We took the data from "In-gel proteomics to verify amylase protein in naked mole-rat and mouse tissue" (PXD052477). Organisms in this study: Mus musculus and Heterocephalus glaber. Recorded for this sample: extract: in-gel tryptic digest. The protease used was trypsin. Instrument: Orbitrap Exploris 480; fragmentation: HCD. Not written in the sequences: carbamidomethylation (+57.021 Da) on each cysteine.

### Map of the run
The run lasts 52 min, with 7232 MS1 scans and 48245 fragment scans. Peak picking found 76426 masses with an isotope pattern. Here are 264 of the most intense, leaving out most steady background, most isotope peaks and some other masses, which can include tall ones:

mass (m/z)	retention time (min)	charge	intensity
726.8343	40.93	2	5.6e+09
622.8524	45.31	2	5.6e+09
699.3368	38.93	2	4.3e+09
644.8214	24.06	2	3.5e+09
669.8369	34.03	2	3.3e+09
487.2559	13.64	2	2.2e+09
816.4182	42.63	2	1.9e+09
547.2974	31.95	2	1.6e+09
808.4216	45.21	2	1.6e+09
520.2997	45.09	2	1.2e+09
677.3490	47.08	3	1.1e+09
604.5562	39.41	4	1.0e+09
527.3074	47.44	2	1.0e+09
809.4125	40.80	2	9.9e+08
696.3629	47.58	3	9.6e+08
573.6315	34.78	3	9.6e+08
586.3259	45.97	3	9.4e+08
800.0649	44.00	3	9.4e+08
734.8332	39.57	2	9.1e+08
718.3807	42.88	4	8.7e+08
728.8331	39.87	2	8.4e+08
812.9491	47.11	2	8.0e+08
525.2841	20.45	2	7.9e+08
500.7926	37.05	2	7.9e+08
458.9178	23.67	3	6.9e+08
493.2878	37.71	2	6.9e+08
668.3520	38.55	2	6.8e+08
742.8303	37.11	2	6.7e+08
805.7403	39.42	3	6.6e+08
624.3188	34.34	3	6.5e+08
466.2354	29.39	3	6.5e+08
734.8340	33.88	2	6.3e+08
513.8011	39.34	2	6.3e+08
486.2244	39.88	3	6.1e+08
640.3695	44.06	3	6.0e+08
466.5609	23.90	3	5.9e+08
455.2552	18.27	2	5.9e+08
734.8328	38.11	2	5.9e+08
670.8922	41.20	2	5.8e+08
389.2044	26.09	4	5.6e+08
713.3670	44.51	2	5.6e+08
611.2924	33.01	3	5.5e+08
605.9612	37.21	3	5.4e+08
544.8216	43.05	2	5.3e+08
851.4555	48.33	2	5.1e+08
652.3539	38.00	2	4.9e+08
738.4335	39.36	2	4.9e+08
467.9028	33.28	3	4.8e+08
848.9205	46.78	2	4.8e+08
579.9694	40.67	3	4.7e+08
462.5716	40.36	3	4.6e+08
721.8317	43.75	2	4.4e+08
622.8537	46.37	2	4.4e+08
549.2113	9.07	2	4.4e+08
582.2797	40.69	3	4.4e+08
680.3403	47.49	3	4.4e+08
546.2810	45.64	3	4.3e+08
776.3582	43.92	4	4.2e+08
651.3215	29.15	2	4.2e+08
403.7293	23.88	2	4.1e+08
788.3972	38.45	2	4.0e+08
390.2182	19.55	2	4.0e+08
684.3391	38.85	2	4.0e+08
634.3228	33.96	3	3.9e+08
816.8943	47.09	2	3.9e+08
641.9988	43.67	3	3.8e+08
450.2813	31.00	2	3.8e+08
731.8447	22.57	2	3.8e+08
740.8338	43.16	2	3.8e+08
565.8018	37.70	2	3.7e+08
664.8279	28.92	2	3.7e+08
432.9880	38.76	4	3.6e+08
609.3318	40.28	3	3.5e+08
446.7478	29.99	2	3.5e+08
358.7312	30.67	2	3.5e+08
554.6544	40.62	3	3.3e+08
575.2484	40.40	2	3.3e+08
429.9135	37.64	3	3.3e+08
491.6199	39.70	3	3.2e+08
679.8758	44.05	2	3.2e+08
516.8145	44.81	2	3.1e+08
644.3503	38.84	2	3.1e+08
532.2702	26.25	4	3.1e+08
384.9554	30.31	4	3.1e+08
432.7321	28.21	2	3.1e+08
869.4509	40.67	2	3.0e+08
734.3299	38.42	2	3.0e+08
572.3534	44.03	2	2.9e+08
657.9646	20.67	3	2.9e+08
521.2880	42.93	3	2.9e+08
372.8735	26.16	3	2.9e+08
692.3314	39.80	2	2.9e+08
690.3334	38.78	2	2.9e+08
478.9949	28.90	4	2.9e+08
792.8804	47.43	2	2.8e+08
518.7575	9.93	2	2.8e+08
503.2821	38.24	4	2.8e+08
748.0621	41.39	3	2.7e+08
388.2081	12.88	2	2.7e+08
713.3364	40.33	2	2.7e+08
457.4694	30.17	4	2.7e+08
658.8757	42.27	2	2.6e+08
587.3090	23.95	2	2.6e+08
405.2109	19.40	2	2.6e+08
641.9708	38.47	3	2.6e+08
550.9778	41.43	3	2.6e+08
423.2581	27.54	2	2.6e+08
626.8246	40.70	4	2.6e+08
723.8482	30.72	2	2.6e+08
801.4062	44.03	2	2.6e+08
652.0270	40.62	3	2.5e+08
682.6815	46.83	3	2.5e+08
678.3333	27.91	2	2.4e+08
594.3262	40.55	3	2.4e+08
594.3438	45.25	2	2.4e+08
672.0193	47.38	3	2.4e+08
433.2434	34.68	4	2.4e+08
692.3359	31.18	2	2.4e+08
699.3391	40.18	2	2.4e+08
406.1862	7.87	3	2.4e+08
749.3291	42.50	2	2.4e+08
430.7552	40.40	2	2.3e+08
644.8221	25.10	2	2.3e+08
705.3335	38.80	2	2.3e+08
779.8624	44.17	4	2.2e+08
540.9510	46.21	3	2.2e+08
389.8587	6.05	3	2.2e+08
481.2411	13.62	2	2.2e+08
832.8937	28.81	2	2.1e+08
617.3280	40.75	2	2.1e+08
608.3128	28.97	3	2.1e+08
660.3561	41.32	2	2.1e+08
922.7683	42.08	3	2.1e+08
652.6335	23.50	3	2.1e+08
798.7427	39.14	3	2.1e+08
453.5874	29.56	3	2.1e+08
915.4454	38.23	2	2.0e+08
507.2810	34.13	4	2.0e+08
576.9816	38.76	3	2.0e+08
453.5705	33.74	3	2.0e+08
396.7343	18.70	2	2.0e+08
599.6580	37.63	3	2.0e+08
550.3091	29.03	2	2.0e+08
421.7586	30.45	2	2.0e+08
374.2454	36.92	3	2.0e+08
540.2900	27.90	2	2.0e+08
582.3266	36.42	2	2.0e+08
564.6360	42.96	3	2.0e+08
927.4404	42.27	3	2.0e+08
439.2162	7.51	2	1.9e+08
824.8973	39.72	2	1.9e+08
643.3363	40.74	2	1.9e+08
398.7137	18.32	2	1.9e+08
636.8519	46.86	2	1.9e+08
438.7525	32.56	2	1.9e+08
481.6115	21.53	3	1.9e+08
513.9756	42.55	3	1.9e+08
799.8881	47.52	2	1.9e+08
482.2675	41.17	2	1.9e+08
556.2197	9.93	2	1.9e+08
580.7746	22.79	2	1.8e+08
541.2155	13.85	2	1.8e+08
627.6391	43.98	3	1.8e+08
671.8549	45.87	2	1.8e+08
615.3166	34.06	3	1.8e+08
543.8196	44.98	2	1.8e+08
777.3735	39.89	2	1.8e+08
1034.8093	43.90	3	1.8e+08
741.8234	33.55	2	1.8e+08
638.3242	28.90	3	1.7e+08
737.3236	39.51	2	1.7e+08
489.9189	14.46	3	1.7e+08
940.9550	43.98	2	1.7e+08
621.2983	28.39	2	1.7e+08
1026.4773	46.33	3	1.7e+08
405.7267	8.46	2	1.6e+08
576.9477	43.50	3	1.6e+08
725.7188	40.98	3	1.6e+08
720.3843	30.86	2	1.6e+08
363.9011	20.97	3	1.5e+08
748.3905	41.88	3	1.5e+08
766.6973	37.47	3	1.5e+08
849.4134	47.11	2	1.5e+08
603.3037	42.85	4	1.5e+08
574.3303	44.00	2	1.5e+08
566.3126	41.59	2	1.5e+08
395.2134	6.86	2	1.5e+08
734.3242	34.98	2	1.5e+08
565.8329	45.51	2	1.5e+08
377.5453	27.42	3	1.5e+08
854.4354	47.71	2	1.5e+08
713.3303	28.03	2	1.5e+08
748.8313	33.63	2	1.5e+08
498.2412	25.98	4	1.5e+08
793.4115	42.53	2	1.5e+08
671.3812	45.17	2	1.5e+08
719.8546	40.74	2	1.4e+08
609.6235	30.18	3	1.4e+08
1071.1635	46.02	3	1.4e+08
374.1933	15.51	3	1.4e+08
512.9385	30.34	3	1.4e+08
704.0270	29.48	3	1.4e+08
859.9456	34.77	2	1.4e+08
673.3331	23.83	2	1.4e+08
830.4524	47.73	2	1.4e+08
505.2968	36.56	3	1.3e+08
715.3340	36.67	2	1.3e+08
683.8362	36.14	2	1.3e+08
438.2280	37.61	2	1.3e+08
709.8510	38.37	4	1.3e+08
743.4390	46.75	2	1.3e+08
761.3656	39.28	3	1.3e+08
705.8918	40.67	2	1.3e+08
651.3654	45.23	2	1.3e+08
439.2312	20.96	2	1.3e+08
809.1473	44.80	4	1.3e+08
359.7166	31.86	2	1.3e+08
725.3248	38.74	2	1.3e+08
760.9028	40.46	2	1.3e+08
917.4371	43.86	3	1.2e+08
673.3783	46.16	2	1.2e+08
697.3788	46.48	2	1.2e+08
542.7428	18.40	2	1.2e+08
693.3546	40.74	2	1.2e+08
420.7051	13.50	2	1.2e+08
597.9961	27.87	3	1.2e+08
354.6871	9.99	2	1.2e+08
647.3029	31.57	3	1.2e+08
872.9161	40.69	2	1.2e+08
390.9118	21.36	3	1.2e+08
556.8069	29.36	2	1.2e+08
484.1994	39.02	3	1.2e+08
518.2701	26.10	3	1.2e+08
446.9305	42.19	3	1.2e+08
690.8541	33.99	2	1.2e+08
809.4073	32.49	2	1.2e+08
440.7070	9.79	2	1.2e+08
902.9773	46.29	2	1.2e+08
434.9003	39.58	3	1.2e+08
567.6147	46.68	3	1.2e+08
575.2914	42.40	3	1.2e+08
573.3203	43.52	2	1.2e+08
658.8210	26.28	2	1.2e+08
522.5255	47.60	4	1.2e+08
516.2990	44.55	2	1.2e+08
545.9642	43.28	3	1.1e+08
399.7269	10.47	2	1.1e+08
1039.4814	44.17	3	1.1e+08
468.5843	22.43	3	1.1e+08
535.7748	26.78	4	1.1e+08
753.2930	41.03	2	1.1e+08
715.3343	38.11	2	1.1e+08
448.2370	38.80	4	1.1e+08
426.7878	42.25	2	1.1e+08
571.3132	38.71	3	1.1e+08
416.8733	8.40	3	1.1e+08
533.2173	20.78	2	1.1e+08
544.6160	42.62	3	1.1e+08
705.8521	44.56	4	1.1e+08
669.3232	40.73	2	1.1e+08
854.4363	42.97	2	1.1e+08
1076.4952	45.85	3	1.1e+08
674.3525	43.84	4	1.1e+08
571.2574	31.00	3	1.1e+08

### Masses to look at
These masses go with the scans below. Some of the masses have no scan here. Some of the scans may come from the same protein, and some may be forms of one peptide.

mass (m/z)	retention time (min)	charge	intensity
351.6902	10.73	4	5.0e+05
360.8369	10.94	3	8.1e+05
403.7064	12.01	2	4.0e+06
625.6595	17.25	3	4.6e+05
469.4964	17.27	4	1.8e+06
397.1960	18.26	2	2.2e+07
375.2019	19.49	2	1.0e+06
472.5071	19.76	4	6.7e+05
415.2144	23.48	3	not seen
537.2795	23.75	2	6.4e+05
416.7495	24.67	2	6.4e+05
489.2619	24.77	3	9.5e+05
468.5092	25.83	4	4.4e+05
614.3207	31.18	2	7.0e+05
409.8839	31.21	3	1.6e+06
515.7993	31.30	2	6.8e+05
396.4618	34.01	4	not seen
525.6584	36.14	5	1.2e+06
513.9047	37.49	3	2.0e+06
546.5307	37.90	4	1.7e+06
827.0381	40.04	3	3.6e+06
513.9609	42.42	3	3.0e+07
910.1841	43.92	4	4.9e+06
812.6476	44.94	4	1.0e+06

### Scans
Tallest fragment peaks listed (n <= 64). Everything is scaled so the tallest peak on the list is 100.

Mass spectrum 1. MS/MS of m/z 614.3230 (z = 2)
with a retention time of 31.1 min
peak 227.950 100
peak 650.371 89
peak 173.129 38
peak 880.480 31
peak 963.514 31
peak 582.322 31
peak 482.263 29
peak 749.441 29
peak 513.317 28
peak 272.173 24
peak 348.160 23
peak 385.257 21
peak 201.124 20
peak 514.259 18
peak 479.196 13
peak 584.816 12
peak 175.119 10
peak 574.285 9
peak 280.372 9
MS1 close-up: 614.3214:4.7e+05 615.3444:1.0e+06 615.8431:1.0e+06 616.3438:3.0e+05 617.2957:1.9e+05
Assignments: y1 +R = 175.119, y2 +P = 272.173, y3 +L = 385.257, y4 +Q = 513.317, y5 +H = 650.371, y6 +V = 749.441, y7 +M = 880.480, y8++ +M(+15.99) = 514.259, b2 +SL = 201.124, b3 +M(+15.99) = 348.160, b4 +M = 479.196, y8-CH4SO++ = 482.263, a2 = 173.129, precursor-CH4SO++ = 582.322
Putative peptide: SLM(+15.99)MVHQLPR [high]

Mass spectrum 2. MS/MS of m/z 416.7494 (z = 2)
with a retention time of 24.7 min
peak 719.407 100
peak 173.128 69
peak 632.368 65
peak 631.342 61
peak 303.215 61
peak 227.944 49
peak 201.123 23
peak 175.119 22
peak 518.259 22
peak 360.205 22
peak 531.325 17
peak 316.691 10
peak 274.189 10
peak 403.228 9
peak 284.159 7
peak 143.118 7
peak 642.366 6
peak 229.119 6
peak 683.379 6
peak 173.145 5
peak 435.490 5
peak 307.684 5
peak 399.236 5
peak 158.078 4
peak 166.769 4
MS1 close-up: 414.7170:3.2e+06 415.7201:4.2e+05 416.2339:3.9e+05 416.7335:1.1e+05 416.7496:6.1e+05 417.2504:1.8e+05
Assignments: y1 +R = 175.119, y2 +K = 303.215, y4 +DL = 531.325, y5 +T = 632.368, y5++ = 316.691, y6 +S = 719.407, y6++ = 360.205, b2 +LS = 201.123, y5-H2O++ = 307.684, b3-H2O = 284.159, a2 = 173.128, int. DL = 229.119
Putative peptide: LSTDLKR [fairly high]

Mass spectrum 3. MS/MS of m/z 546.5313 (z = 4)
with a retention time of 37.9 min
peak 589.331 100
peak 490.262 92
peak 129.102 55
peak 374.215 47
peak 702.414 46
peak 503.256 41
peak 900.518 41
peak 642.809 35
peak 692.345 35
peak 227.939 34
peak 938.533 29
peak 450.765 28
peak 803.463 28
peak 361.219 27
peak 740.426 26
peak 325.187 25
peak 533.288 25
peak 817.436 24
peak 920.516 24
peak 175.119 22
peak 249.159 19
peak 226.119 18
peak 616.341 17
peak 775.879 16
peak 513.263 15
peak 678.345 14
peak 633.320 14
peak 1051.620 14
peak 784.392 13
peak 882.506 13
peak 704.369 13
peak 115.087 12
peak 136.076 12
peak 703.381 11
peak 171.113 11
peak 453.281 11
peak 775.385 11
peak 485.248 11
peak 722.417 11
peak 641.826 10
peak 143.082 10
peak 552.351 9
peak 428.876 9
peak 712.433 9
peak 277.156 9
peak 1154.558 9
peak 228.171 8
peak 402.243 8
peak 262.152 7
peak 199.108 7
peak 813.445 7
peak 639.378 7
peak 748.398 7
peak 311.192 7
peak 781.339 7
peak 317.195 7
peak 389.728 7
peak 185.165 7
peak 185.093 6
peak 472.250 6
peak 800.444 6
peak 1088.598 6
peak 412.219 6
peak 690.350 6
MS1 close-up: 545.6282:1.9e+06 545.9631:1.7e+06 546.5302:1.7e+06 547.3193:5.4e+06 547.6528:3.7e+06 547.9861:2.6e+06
Assignments: y1 +R = 175.119, y3 +AA = 317.195, y4 +G = 374.215, y5 +E = 503.256, y6 +L = 616.341, y7 +S = 703.381, b10++ = 642.809, b10+++ = 428.876, b11++ +V = 692.345, b13++ +PS = 784.392, y5-H2O = 485.248, y12-NH3++ = 641.826, b2-H2O = 226.119, b13-H2O++ = 775.385, b13-NH3++ = 775.879
Putative peptide: KDFIWGHREDVPSLEGAAR [high]
Likely co-fragmented peptide: KVPQVSTPTLVEVSR, charge 3, m/z 547.32; its peaks: b2 = 228.171, y2 = 262.152, y3 = 361.219, b4 = 453.281, y4 = 490.262, b5 = 552.351, y5 = 589.331, y6 = 702.414, b7 = 740.426, y7 = 803.463, y8 = 900.518, b9 = 938.533, b10 = 1051.620, y10 = 1088.598

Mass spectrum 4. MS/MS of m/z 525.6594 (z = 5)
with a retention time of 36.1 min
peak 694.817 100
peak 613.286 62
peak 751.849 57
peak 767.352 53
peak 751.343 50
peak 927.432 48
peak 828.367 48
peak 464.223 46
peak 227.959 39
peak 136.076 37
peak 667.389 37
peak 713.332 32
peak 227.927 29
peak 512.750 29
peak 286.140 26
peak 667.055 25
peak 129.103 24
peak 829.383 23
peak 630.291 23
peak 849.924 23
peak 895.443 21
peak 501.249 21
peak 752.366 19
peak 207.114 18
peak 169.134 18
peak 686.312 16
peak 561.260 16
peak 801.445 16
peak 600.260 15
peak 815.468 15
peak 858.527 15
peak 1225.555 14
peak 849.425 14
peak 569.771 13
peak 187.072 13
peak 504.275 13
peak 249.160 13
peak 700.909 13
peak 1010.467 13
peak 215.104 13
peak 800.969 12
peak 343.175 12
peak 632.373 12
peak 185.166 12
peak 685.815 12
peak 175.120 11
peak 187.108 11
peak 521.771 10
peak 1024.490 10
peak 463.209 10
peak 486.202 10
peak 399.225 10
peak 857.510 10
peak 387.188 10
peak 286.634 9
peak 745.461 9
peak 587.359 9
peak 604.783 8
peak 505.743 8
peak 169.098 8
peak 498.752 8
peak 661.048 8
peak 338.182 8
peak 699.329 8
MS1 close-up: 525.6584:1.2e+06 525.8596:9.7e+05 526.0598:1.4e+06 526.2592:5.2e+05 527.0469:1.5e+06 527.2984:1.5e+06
Assignments: y1 +R = 175.120, y2 +Y = 338.182, y3 +Y = 501.249, y4 +E = 630.291, y5 +H = 767.352, y6 +K = 895.443, y7 +D = 1010.467, y7++ = 505.743, y8++ +Q = 569.771, y9 +S = 1225.555, y9++ = 613.286, y10++ +Y = 694.817, y13++ +PVL = 849.425, b2 +VD = 215.104, b3 +A = 286.140, b6 +RPC = 699.329, b8 +ID = 927.432, b8++ = 464.223, b9 +P = 1024.490, b9++ = 512.750, y8-NH3++ = 561.260, y10-H2O++ = 685.815, y10-NH3++ = 686.312, a2 = 187.108, int. DA = 187.072, int. DAR = 343.175, int. PCID = 486.202, immonium Y = 136.076, y13++ iso1 = 849.924
Putative peptide: VDARPCIDPVLYSQDKHEYYR [high]

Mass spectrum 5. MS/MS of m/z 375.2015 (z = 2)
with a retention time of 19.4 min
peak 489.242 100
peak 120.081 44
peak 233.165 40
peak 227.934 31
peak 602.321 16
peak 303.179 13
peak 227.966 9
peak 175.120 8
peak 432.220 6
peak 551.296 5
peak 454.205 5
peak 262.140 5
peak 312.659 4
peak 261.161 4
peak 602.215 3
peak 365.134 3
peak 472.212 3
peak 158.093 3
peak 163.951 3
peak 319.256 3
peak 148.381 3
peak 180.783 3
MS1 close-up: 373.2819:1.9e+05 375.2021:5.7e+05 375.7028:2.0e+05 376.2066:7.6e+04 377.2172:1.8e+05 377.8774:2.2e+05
Assignments: y1 +R = 175.120, y3 +GA = 303.179, y4 +E = 432.220, y5 +G = 489.242, y6 +I = 602.321, b2 +FI = 261.161, y1-NH3 = 158.093, y5-NH3 = 472.212, a2 = 233.165, immonium F = 120.081
Putative peptide: FIGEGAR [high]

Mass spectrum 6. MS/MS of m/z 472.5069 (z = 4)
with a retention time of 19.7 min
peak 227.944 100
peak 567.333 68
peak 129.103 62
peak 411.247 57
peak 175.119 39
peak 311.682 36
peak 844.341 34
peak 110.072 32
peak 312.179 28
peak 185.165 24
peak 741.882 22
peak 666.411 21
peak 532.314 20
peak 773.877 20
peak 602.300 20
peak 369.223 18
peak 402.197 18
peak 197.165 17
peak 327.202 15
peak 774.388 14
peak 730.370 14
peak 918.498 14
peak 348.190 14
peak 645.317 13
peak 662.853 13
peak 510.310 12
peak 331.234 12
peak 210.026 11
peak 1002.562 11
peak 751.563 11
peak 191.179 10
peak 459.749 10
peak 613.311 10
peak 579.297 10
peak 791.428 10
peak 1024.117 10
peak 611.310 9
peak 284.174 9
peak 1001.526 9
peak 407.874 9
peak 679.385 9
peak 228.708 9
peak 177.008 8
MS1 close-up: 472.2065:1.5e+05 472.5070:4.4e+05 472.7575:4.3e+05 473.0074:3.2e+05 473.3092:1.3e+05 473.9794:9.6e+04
Assignments: y1 +R = 175.119, y2 +H = 312.179, y3 +V = 411.247, y4 +V = 510.310, y5 +G = 567.333, y5++ = 284.174, y6 +V = 666.411, y8 +HD = 918.498, y8++ = 459.749, y11++ +SHM(+15.99) = 645.317, y13++ +AV = 730.370, y14++ +S = 773.877, b11++ = 611.310, b11+++ = 407.874, y9-CH4SO = 1001.526, y11-CH4SO++ = 613.311, y14-CH4SO++ = 741.882, b11-H2O++ = 602.300, immonium H = 110.072
Putative peptide: KLVSAVSHM(+15.99)HDVGVVHR [high]

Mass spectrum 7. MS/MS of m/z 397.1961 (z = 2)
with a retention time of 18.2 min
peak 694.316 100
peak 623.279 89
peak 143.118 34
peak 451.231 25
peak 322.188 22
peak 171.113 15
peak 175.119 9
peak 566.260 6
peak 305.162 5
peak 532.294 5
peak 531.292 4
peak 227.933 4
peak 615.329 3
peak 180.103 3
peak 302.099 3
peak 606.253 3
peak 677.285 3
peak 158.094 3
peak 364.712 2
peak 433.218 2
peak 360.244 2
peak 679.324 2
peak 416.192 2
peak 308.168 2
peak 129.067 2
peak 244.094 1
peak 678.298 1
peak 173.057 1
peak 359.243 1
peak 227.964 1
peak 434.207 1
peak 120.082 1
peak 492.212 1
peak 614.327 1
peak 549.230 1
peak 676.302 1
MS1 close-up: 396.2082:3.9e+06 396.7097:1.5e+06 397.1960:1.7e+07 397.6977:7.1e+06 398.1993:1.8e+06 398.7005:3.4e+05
Assignments: y1 +R = 175.119, y2 +F = 322.188, y3 +E = 451.231, y4 +D = 566.260, y5 +G = 623.279, y6 +A = 694.316, b2 +VA = 171.113, y1-NH3 = 158.094, y2-NH3 = 305.162, y3-H2O = 433.218, y3-NH3 = 434.207, y4-NH3 = 549.230, y5-NH3 = 606.253, y6-H2O = 676.302, y6-NH3 = 677.285, a2 = 143.118, int. AG = 129.067, int. GD = 173.057, int. AGD = 244.094, int. GDE = 302.099, immonium F = 120.082
Putative peptide: VAGDEFR [high]

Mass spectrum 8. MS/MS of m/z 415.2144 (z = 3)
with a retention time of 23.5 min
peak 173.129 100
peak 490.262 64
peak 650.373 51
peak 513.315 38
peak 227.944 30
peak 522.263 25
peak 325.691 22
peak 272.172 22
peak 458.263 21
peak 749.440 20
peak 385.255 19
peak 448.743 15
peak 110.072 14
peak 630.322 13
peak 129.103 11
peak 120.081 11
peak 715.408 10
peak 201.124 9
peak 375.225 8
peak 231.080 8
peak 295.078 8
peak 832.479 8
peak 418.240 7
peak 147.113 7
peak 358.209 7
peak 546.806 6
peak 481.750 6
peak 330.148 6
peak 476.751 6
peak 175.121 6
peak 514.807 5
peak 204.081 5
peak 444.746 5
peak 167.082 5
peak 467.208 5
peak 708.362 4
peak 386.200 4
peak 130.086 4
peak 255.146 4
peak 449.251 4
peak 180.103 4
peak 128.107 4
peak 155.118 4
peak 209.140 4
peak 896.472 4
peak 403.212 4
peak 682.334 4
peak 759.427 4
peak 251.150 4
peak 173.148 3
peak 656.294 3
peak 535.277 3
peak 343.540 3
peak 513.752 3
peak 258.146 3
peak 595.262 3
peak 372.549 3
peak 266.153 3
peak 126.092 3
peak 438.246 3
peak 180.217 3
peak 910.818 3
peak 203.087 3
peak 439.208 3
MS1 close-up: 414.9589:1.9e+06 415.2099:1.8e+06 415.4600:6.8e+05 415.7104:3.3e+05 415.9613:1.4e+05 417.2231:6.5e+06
Compared with scan 1, this peptide measures about 15.99 Da heavier. Recurring here: scan 1's b2, y1, y2, y3, y4, y5 and y6. Shifted by that mass, divided by the ion's charge: that scan's y7 to 896.472, y8++ to 522.263.
Assignments: y1 +R = 175.121, y2 +P = 272.172, y3 +L = 385.255, y4 +Q = 513.315, y5 +H = 650.373, y5++ = 325.691, y6 +V = 749.440, y6++ = 375.225, y7 +M(+15.99) = 896.472, y7++ = 448.743, y8++ +M(+15.99) = 522.263, b2 +SL = 201.124, y2-NH3 = 255.146, y7-CH4SO = 832.479, y8-CH4SO++ = 490.262, y8-NH3++ = 513.752, b3-H2O = 330.148, a2 = 173.129, int. M(+15.99)M(+15.99) = 295.078, immonium H = 110.072
Putative peptide: SLM(+15.99)M(+15.99)VHQLPR [high]

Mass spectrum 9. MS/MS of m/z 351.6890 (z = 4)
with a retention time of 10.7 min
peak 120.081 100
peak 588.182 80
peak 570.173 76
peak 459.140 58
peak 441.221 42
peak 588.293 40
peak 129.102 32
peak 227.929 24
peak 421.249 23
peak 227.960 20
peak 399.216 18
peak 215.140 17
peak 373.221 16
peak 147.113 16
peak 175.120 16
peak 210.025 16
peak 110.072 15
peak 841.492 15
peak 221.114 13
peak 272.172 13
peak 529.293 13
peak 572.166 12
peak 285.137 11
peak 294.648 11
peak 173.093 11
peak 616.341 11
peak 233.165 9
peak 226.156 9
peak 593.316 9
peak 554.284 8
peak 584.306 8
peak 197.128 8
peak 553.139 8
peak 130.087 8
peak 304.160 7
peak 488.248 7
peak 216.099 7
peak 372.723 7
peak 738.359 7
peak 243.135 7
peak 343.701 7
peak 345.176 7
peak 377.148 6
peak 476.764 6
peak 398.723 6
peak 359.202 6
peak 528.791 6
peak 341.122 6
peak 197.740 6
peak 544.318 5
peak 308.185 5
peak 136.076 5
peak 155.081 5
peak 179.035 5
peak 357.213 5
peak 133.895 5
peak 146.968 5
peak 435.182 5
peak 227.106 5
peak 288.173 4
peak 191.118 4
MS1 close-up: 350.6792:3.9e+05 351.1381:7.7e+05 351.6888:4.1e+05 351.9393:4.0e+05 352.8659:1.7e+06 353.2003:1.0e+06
Assignments: y1 +R = 175.120, y2 +P = 272.172, y3 +T = 373.221, y4 +D = 488.248, y5 +K = 616.341, y6++ +K = 372.723, y7 +P = 841.492, y7++ = 421.249, y9++ +SQ = 528.791, y10++ +E = 593.316, b4 = 435.182, y8-NH3++ = 476.764, y10-H2O++ = 584.306, a2 = 191.118, int. KDT = 345.176, immonium F = 120.081
Putative peptide: FAESQPKKDTPR [high]

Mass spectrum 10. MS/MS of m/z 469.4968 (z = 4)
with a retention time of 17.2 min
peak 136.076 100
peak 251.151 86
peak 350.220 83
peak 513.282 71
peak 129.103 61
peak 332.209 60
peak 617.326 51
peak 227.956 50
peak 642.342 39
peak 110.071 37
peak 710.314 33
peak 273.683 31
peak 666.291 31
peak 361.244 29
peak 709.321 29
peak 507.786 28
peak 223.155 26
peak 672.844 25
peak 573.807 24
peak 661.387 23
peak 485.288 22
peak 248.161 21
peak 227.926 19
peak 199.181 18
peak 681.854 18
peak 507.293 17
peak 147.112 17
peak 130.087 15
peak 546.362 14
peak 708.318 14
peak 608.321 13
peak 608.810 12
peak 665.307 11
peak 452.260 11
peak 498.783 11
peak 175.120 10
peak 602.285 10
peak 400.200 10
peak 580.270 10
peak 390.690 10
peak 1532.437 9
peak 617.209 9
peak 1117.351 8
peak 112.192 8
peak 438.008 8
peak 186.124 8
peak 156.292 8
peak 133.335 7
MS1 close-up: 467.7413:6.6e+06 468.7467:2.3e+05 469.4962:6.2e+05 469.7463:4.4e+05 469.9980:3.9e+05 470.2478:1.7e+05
Assignments: y1 +K = 147.112, y2 +T = 248.161, y3 +L = 361.244, y5 +GK = 546.362, y5++ = 273.683, y6 +D = 661.387, y8++ +NK = 452.260, y10++ +DQ = 573.807, y11++ +S = 617.326, y12++ +E = 681.854, b2 +HL = 251.151, b3 +V = 350.220, b4 +Y = 513.282, b11++ = 665.307, y1-H2O = 129.103, y1-NH3 = 130.087, y9-H2O++ = 507.293, y9-NH3++ = 507.786, y11-H2O++ = 608.321, y11-NH3++ = 608.810, y12-H2O++ = 672.844, b3-H2O = 332.209, a2 = 223.155, a4 = 485.288, int. GK = 186.124, immonium H = 110.071, immonium Y = 136.076
Putative peptide: HLVYESDQNKDGKLTK [high]

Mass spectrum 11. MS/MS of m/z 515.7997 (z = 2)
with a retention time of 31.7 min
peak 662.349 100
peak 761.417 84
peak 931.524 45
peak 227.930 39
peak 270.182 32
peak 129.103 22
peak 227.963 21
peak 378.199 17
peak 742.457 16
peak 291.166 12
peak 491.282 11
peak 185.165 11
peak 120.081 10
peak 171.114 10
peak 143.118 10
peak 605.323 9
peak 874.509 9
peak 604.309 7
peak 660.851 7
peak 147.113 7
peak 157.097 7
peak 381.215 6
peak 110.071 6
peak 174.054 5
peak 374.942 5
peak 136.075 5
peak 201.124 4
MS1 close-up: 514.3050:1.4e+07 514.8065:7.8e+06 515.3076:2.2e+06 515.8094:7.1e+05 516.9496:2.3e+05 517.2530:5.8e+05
Assignments: y1 +K = 147.113, y3 +SG = 291.166, y4 +S = 378.199, y5 +L = 491.282, y6 +N = 605.323, y7 +G = 662.349, y8 +V = 761.417, y8++ = 381.215, y9 +I = 874.509, y10 +G = 931.524, b2 +VG = 157.097, b3 +I = 270.182, a2 = 129.103, int. GI-CO = 143.118, int. GI = 171.114, int. LS = 201.124
Putative peptide: VGIVGNLSSGK [high]

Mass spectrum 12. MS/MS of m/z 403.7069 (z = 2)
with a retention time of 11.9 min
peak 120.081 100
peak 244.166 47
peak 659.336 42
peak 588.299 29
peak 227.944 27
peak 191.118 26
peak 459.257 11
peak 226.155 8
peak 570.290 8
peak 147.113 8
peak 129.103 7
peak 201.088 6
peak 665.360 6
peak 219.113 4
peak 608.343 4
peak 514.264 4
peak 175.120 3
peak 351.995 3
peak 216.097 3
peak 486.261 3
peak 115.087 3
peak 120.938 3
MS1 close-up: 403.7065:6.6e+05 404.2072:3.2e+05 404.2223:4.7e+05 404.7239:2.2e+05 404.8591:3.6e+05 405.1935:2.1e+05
Assignments: y1 +K = 147.113, y2 +P = 244.166, y4 +SQ = 459.257, y5 +E = 588.299, y6 +A = 659.336, b2 +FA = 219.113, y1-H2O = 129.103, y2-H2O = 226.155, y5-H2O = 570.290, a2 = 191.118, int. AE = 201.088, int. SQ = 216.097, immonium F = 120.081
Putative peptide: FAESQPK [high]

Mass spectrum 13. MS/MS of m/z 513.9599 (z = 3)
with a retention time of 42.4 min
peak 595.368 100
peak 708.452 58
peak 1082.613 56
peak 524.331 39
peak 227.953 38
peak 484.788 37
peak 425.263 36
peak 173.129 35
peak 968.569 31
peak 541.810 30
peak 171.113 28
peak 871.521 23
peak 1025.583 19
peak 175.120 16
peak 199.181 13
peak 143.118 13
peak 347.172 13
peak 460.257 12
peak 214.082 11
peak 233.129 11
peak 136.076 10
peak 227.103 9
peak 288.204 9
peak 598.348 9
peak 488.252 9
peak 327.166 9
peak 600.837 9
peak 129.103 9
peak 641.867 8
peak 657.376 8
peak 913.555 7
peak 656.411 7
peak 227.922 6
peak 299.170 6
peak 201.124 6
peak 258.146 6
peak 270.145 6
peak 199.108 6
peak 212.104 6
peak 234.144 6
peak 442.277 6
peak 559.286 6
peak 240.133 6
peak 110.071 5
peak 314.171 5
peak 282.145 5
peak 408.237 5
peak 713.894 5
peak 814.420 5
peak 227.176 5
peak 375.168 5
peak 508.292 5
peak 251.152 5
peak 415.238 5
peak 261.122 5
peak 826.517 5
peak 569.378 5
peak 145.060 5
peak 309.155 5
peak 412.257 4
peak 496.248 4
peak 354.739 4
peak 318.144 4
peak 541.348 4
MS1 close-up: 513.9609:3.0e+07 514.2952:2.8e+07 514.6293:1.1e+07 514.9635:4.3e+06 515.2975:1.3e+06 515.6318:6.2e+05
Assignments: y1 +R = 175.120, y2 +L = 288.204, y3 +H = 425.263, y4 +V = 524.331, y5 +A = 595.368, y6 +L = 708.452, y7 +Y = 871.521, y8 +P = 968.569, y8++ = 484.788, y9 +G = 1025.583, y10 +G = 1082.613, y10++ = 541.810, y11++ +L = 598.348, y12++ +S = 641.867, y14++ +GS = 713.894, b2 +LG = 171.113, b3 +S = 258.146, y3-NH3 = 408.237, b3-H2O = 240.133, b4-H2O = 327.166, a2 = 143.118, int. GS = 145.060, int. SL-CO = 173.129, int. SL = 201.124, int. GGP = 212.104, int. PY-CO = 233.129, int. HL = 251.152, int. PY = 261.122, int. GPY = 318.144, int. GGPY = 375.168, immonium H = 110.071, immonium Y = 136.076
Putative peptide: LGSSLGGPYLAVHLR [high]

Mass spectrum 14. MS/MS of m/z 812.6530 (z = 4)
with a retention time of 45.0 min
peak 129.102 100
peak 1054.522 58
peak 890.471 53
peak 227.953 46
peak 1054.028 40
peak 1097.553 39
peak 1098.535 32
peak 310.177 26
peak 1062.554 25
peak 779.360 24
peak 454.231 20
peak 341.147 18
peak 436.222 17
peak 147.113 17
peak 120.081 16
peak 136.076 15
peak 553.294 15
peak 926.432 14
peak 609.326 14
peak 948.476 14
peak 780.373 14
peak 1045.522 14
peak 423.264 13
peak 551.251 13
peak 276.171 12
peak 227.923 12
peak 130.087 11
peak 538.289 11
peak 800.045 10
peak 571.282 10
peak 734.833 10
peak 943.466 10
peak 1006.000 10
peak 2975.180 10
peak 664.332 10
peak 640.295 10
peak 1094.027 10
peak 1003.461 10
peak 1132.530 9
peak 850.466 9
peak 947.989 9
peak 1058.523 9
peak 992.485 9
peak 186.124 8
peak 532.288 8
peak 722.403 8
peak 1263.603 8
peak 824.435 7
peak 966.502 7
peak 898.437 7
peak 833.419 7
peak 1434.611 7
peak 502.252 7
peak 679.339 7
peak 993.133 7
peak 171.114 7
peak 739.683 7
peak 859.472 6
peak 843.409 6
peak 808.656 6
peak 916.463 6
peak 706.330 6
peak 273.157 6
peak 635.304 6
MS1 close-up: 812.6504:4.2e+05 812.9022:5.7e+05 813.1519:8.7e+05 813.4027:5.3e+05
Assignments: none made
Putative peptide: unidentified

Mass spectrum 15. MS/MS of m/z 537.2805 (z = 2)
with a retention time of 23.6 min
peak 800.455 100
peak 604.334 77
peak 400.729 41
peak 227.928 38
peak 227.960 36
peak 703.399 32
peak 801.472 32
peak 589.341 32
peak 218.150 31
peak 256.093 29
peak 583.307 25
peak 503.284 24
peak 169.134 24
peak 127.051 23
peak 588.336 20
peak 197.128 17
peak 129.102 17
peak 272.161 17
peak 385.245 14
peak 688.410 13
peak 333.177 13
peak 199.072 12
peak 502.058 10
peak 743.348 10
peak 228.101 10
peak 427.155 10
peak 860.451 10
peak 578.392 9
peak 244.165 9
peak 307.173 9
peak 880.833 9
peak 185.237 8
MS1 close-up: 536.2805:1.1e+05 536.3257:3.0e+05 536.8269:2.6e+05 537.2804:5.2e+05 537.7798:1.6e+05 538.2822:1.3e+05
Assignments: none made
Putative peptide: none found

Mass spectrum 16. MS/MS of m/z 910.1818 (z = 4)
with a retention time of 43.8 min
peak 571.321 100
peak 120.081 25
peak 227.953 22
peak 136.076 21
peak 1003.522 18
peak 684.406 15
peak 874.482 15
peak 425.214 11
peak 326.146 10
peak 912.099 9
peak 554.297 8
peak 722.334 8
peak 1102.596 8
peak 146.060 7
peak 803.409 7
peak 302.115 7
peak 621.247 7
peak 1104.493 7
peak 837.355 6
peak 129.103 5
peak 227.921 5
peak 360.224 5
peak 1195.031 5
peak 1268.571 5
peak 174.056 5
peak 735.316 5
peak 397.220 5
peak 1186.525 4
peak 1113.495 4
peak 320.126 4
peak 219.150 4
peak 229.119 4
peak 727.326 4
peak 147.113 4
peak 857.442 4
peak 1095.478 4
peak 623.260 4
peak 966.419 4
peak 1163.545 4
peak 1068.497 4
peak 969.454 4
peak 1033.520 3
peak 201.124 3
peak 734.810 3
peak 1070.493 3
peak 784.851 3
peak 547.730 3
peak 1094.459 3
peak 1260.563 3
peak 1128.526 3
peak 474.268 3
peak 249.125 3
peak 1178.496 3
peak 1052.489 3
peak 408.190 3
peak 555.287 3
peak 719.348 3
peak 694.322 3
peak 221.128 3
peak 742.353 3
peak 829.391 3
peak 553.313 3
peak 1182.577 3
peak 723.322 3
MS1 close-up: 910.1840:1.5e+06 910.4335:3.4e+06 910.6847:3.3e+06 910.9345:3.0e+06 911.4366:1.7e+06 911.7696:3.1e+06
Assignments: none made
Putative peptide: not identified

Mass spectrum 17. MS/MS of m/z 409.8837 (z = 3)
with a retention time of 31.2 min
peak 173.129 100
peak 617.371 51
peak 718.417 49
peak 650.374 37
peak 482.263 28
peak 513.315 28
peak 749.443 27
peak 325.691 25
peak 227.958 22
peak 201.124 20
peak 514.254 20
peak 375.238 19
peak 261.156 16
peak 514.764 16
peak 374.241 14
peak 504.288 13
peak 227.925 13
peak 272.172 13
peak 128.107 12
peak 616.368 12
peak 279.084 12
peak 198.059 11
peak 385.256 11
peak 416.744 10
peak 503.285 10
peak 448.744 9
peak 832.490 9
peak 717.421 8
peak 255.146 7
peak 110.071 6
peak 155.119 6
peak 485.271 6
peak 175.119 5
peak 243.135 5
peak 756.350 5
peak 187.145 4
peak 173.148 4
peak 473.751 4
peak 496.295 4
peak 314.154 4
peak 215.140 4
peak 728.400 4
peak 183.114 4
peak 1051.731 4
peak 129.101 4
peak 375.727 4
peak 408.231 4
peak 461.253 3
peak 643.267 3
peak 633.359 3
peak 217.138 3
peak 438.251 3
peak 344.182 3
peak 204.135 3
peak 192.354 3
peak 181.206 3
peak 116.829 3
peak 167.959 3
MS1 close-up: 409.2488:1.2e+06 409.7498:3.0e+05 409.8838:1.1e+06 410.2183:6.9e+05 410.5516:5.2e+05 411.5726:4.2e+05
Same neutral mass as scan 1, in a different charge state and at about the same time. A modification may sit on another residue here, which would move the fragments between the two sites. Recurring here: scan 1's b2, y1, y2, y3, y4, y5 and y6.
Assignments: y1 +R = 175.119, y2 +P = 272.172, y3 +L = 385.256, y4 +Q = 513.315, y5 +H = 650.374, y5++ = 325.691, y6 +V = 749.443, y7++ +M(+15.99) = 448.744, b2 +SL = 201.124, y2-NH3 = 255.146, y7-CH4SO++ = 416.744, b2-H2O = 183.114, b3-H2O = 314.154, a2 = 173.129, int. MM(+15.99) = 279.084, immonium H = 110.071
Putative peptide: SLMM(+15.99)VHQLPR [high]

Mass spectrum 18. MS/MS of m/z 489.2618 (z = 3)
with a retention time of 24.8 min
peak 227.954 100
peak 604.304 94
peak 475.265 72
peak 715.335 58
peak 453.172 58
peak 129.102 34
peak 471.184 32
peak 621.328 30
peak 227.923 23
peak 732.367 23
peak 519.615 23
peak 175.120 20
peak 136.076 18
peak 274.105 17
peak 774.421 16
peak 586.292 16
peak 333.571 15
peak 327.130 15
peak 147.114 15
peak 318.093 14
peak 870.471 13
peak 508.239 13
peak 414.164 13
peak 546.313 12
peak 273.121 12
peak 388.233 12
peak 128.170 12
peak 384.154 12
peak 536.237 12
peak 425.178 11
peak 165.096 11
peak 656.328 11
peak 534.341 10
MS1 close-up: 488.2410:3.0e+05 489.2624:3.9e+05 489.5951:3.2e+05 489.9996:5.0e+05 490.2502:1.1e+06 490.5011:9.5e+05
Assignments: none made
Putative peptide: unknown

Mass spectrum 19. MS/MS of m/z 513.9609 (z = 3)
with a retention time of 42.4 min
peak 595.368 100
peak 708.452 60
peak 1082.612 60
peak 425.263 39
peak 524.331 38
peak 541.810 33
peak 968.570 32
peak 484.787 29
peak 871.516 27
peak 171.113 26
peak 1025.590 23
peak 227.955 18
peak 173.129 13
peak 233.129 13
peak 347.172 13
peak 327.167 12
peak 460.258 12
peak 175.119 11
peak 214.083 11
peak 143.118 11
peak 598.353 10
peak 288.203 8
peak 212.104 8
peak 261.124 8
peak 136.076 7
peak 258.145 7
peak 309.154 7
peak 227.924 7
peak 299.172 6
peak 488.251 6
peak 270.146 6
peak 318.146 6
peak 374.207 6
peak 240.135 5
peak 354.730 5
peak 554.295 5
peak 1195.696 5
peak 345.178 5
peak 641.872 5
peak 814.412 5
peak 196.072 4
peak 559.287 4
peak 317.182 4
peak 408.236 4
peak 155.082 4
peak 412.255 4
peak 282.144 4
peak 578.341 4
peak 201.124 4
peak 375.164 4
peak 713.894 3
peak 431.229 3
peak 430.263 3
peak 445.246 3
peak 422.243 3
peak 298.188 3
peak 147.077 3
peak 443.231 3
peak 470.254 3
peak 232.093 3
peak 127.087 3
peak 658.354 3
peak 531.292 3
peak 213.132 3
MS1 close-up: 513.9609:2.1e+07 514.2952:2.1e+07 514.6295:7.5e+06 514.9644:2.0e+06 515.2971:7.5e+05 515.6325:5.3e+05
The same precursor as scan 13 and at about the same time. Shared peaks include that scan's y8, y8++, y9, y10, y10++, y11++, y12++ and y14++.
Assignments: y1 +R = 175.119, y2 +L = 288.203, y3 +H = 425.263, y3++ = 213.132, y4 +V = 524.331, y5 +A = 595.368, y5++ = 298.188, y6 +L = 708.452, y6++ = 354.730, y7 +Y = 871.516, y8 +P = 968.570, y8++ = 484.787, y9 +G = 1025.590, y10 +G = 1082.612, y10++ = 541.810, y11 +L = 1195.696, y11++ = 598.353, y12++ +S = 641.872, y14++ +GS = 713.894, b2 +LG = 171.113, b3 +S = 258.145, b4 +S = 345.178, y3-NH3 = 408.236, y5-NH3 = 578.341, b3-H2O = 240.135, b4-H2O = 327.167, b7-H2O = 554.295, b9-H2O = 814.412, a2 = 143.118, a4 = 317.182, int. GP-CO = 127.087, int. GP = 155.082, int. SL-CO = 173.129, int. SL = 201.124, int. GGP = 212.104, int. GSS-H2O = 214.083, int. GSS = 232.093, int. PY-CO = 233.129, int. PY = 261.124, int. GPY = 318.146, int. PYL = 374.207, int. GPYL = 431.229, int. PYLA = 445.246, immonium Y = 136.076
Putative peptide: LGSSLGGPYLAVHLR [high]

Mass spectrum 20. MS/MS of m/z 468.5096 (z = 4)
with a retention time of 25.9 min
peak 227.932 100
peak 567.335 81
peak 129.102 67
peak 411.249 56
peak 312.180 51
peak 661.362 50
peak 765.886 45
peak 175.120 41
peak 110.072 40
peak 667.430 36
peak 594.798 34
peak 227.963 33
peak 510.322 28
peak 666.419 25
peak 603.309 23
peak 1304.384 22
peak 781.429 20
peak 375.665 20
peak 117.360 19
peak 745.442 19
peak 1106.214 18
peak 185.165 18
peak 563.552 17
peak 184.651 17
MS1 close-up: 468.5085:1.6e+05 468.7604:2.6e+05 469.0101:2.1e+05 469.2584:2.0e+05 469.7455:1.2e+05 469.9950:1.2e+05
Against scan 6, the neutral mass is about 15.99 Da lighter. Shared peaks include that scan's y1, y2, y3, y4 and y5. Moved by the same mass, divided by the ion's charge: that scan's b11++ to 603.309, y14++ to 765.886.
Assignments: y1 +R = 175.120, y2 +H = 312.180, y3 +V = 411.249, y4 +V = 510.322, y5 +G = 567.335, y7 +DV = 781.429, y14++ = 765.886, b11++ = 603.309, b11-NH3++ = 594.798, immonium H = 110.072
Putative peptide: KLVSAVSHMHDVGVVHR [high]

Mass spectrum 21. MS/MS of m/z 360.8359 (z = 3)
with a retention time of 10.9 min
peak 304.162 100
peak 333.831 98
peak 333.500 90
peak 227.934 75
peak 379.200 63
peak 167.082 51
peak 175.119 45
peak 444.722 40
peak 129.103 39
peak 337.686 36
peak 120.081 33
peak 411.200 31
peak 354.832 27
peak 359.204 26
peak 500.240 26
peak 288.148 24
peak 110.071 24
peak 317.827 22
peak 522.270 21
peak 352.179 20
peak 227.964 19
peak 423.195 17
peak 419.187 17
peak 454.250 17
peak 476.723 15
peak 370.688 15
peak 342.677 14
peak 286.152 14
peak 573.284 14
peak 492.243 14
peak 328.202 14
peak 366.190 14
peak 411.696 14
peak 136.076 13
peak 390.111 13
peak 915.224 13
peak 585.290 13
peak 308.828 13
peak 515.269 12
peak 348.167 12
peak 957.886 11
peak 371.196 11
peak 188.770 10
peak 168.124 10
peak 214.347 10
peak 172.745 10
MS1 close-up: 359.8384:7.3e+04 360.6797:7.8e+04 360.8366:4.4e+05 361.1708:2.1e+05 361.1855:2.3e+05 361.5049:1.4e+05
Assignments: y1 +R = 175.119, y2 +E = 304.162, y3 +D = 419.187, y4++ +R = 288.148, y5++ +V = 337.686, y6++ +M(+15.99) = 411.200, y7++ +M = 476.723, y2-H2O = 286.152, y6-CH4SO++ = 379.200, y7-CH4SO++ = 444.722, b3-NH3 = 390.111, precursor-H2O+++ = 354.832
Putative peptide: QMM(+15.99)VRDER [high]

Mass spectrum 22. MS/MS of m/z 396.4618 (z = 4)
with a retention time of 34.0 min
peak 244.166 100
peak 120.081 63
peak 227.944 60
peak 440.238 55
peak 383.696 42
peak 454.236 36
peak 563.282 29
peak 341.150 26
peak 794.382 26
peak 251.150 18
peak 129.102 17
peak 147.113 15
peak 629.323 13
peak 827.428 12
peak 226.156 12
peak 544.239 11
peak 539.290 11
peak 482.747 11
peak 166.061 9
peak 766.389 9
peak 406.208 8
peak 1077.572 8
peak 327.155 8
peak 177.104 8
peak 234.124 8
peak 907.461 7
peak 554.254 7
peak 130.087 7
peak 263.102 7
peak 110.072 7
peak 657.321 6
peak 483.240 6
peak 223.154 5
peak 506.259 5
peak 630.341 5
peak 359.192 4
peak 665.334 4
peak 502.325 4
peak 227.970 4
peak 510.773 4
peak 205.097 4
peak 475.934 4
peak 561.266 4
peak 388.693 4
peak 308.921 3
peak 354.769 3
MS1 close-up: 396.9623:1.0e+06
Assignments: y1 +K = 147.113, y2 +P = 244.166, y3 +D = 359.192, y4 +F = 506.259, y5 +G = 563.282, b2 +IH = 251.150, b5 +EER = 665.334, b6 +E = 794.382, b7 +I = 907.461, b7++ = 454.236, b8++ +L = 510.773, b9 +G = 1077.572, b9++ = 539.290, y1-H2O = 129.102, y1-NH3 = 130.087, y2-H2O = 226.156, b6-H2O++ = 388.693, a2 = 223.154, a6 = 766.389, int. GF-CO = 177.104, int. GF = 205.097, int. FD = 263.102, int. EERE = 544.239, immonium H = 110.072, immonium F = 120.081
Putative peptide: IHEEREILGFDPK [high]

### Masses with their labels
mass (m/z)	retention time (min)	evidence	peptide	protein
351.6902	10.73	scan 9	FAESQPKKDTPR	Eef1g
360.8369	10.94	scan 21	QMM(+15.99)VRDER	Calu
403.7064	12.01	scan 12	FAESQPK	Eef1g
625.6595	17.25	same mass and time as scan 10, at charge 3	HLVYESDQNKDGKLTK	Calu
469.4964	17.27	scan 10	HLVYESDQNKDGKLTK	Calu
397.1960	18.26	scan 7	VAGDEFR	GDP-fucose protein O-fucosyltransferase 2 (G5BMG2)
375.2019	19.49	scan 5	FIGEGAR	Psmc5
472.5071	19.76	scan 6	KLVSAVSHM(+15.99)HDVGVVHR	Rps6ka5
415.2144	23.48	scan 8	SLM(+15.99)M(+15.99)VHQLPR	GDP-fucose protein O-fucosyltransferase 2 (G5BMG2)
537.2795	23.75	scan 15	unlabelled	-
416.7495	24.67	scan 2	LSTDLKR	Agap3 (or a close relative)
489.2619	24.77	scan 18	unlabelled	-
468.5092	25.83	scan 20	KLVSAVSHMHDVGVVHR	Rps6ka5
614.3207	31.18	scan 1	SLM(+15.99)MVHQLPR	GDP-fucose protein O-fucosyltransferase 2 (G5BMG2)
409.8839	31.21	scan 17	SLMM(+15.99)VHQLPR	GDP-fucose protein O-fucosyltransferase 2 (G5BMG2)
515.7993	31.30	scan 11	VGIVGNLSSGK	Agap3
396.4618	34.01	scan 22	IHEEREILGFDPK	GDP-fucose protein O-fucosyltransferase 2 (G5BMG2)
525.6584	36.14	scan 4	VDARPCIDPVLYSQDKHEYYR	GDP-fucose protein O-fucosyltransferase 2 (G5BMG2)
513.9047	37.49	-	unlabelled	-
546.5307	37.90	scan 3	KDFIWGHREDVPSLEGAAR	GDP-fucose protein O-fucosyltransferase 2 (G5BMG2)
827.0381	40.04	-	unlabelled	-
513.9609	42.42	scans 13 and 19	LGSSLGGPYLAVHLR	GDP-fucose protein O-fucosyltransferase 2 (G5BMG2)
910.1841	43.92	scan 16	unlabelled	-
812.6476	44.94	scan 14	unlabelled	-

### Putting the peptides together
- Scans 1, 3, 4, 7, 8, 13, 17, 19 and 22: 6 peptides of GDP-fucose protein O-fucosyltransferase 2 (GW7_13904, G5BMG2, Heterocephalus glaber). These scans cover residues 302-322, 394-400, 426-440, 442-460, 464-473 and 574-586 of its 610 residues.
- Scans 2 and 11: 2 peptides of Arf-GAP with GTPase, ANK repeat and PH domain-containing protein 3 (Agap3, Q8VHH5, Mus musculus). These scans cover residues 129-139 and 253-259 of its 910 residues. 1 of the peptides could also come from a close relative.
- Scans 9 and 12: 2 peptides of Elongation factor 1-gamma (Eef1g, Q9D8N0, Mus musculus). These scans cover residues 221-232 of its 437 residues.
- Scans 10 and 21: 2 peptides of Calumenin (Calu, O35887, Mus musculus). These scans cover residues 151-158 and 272-287 of its 315 residues.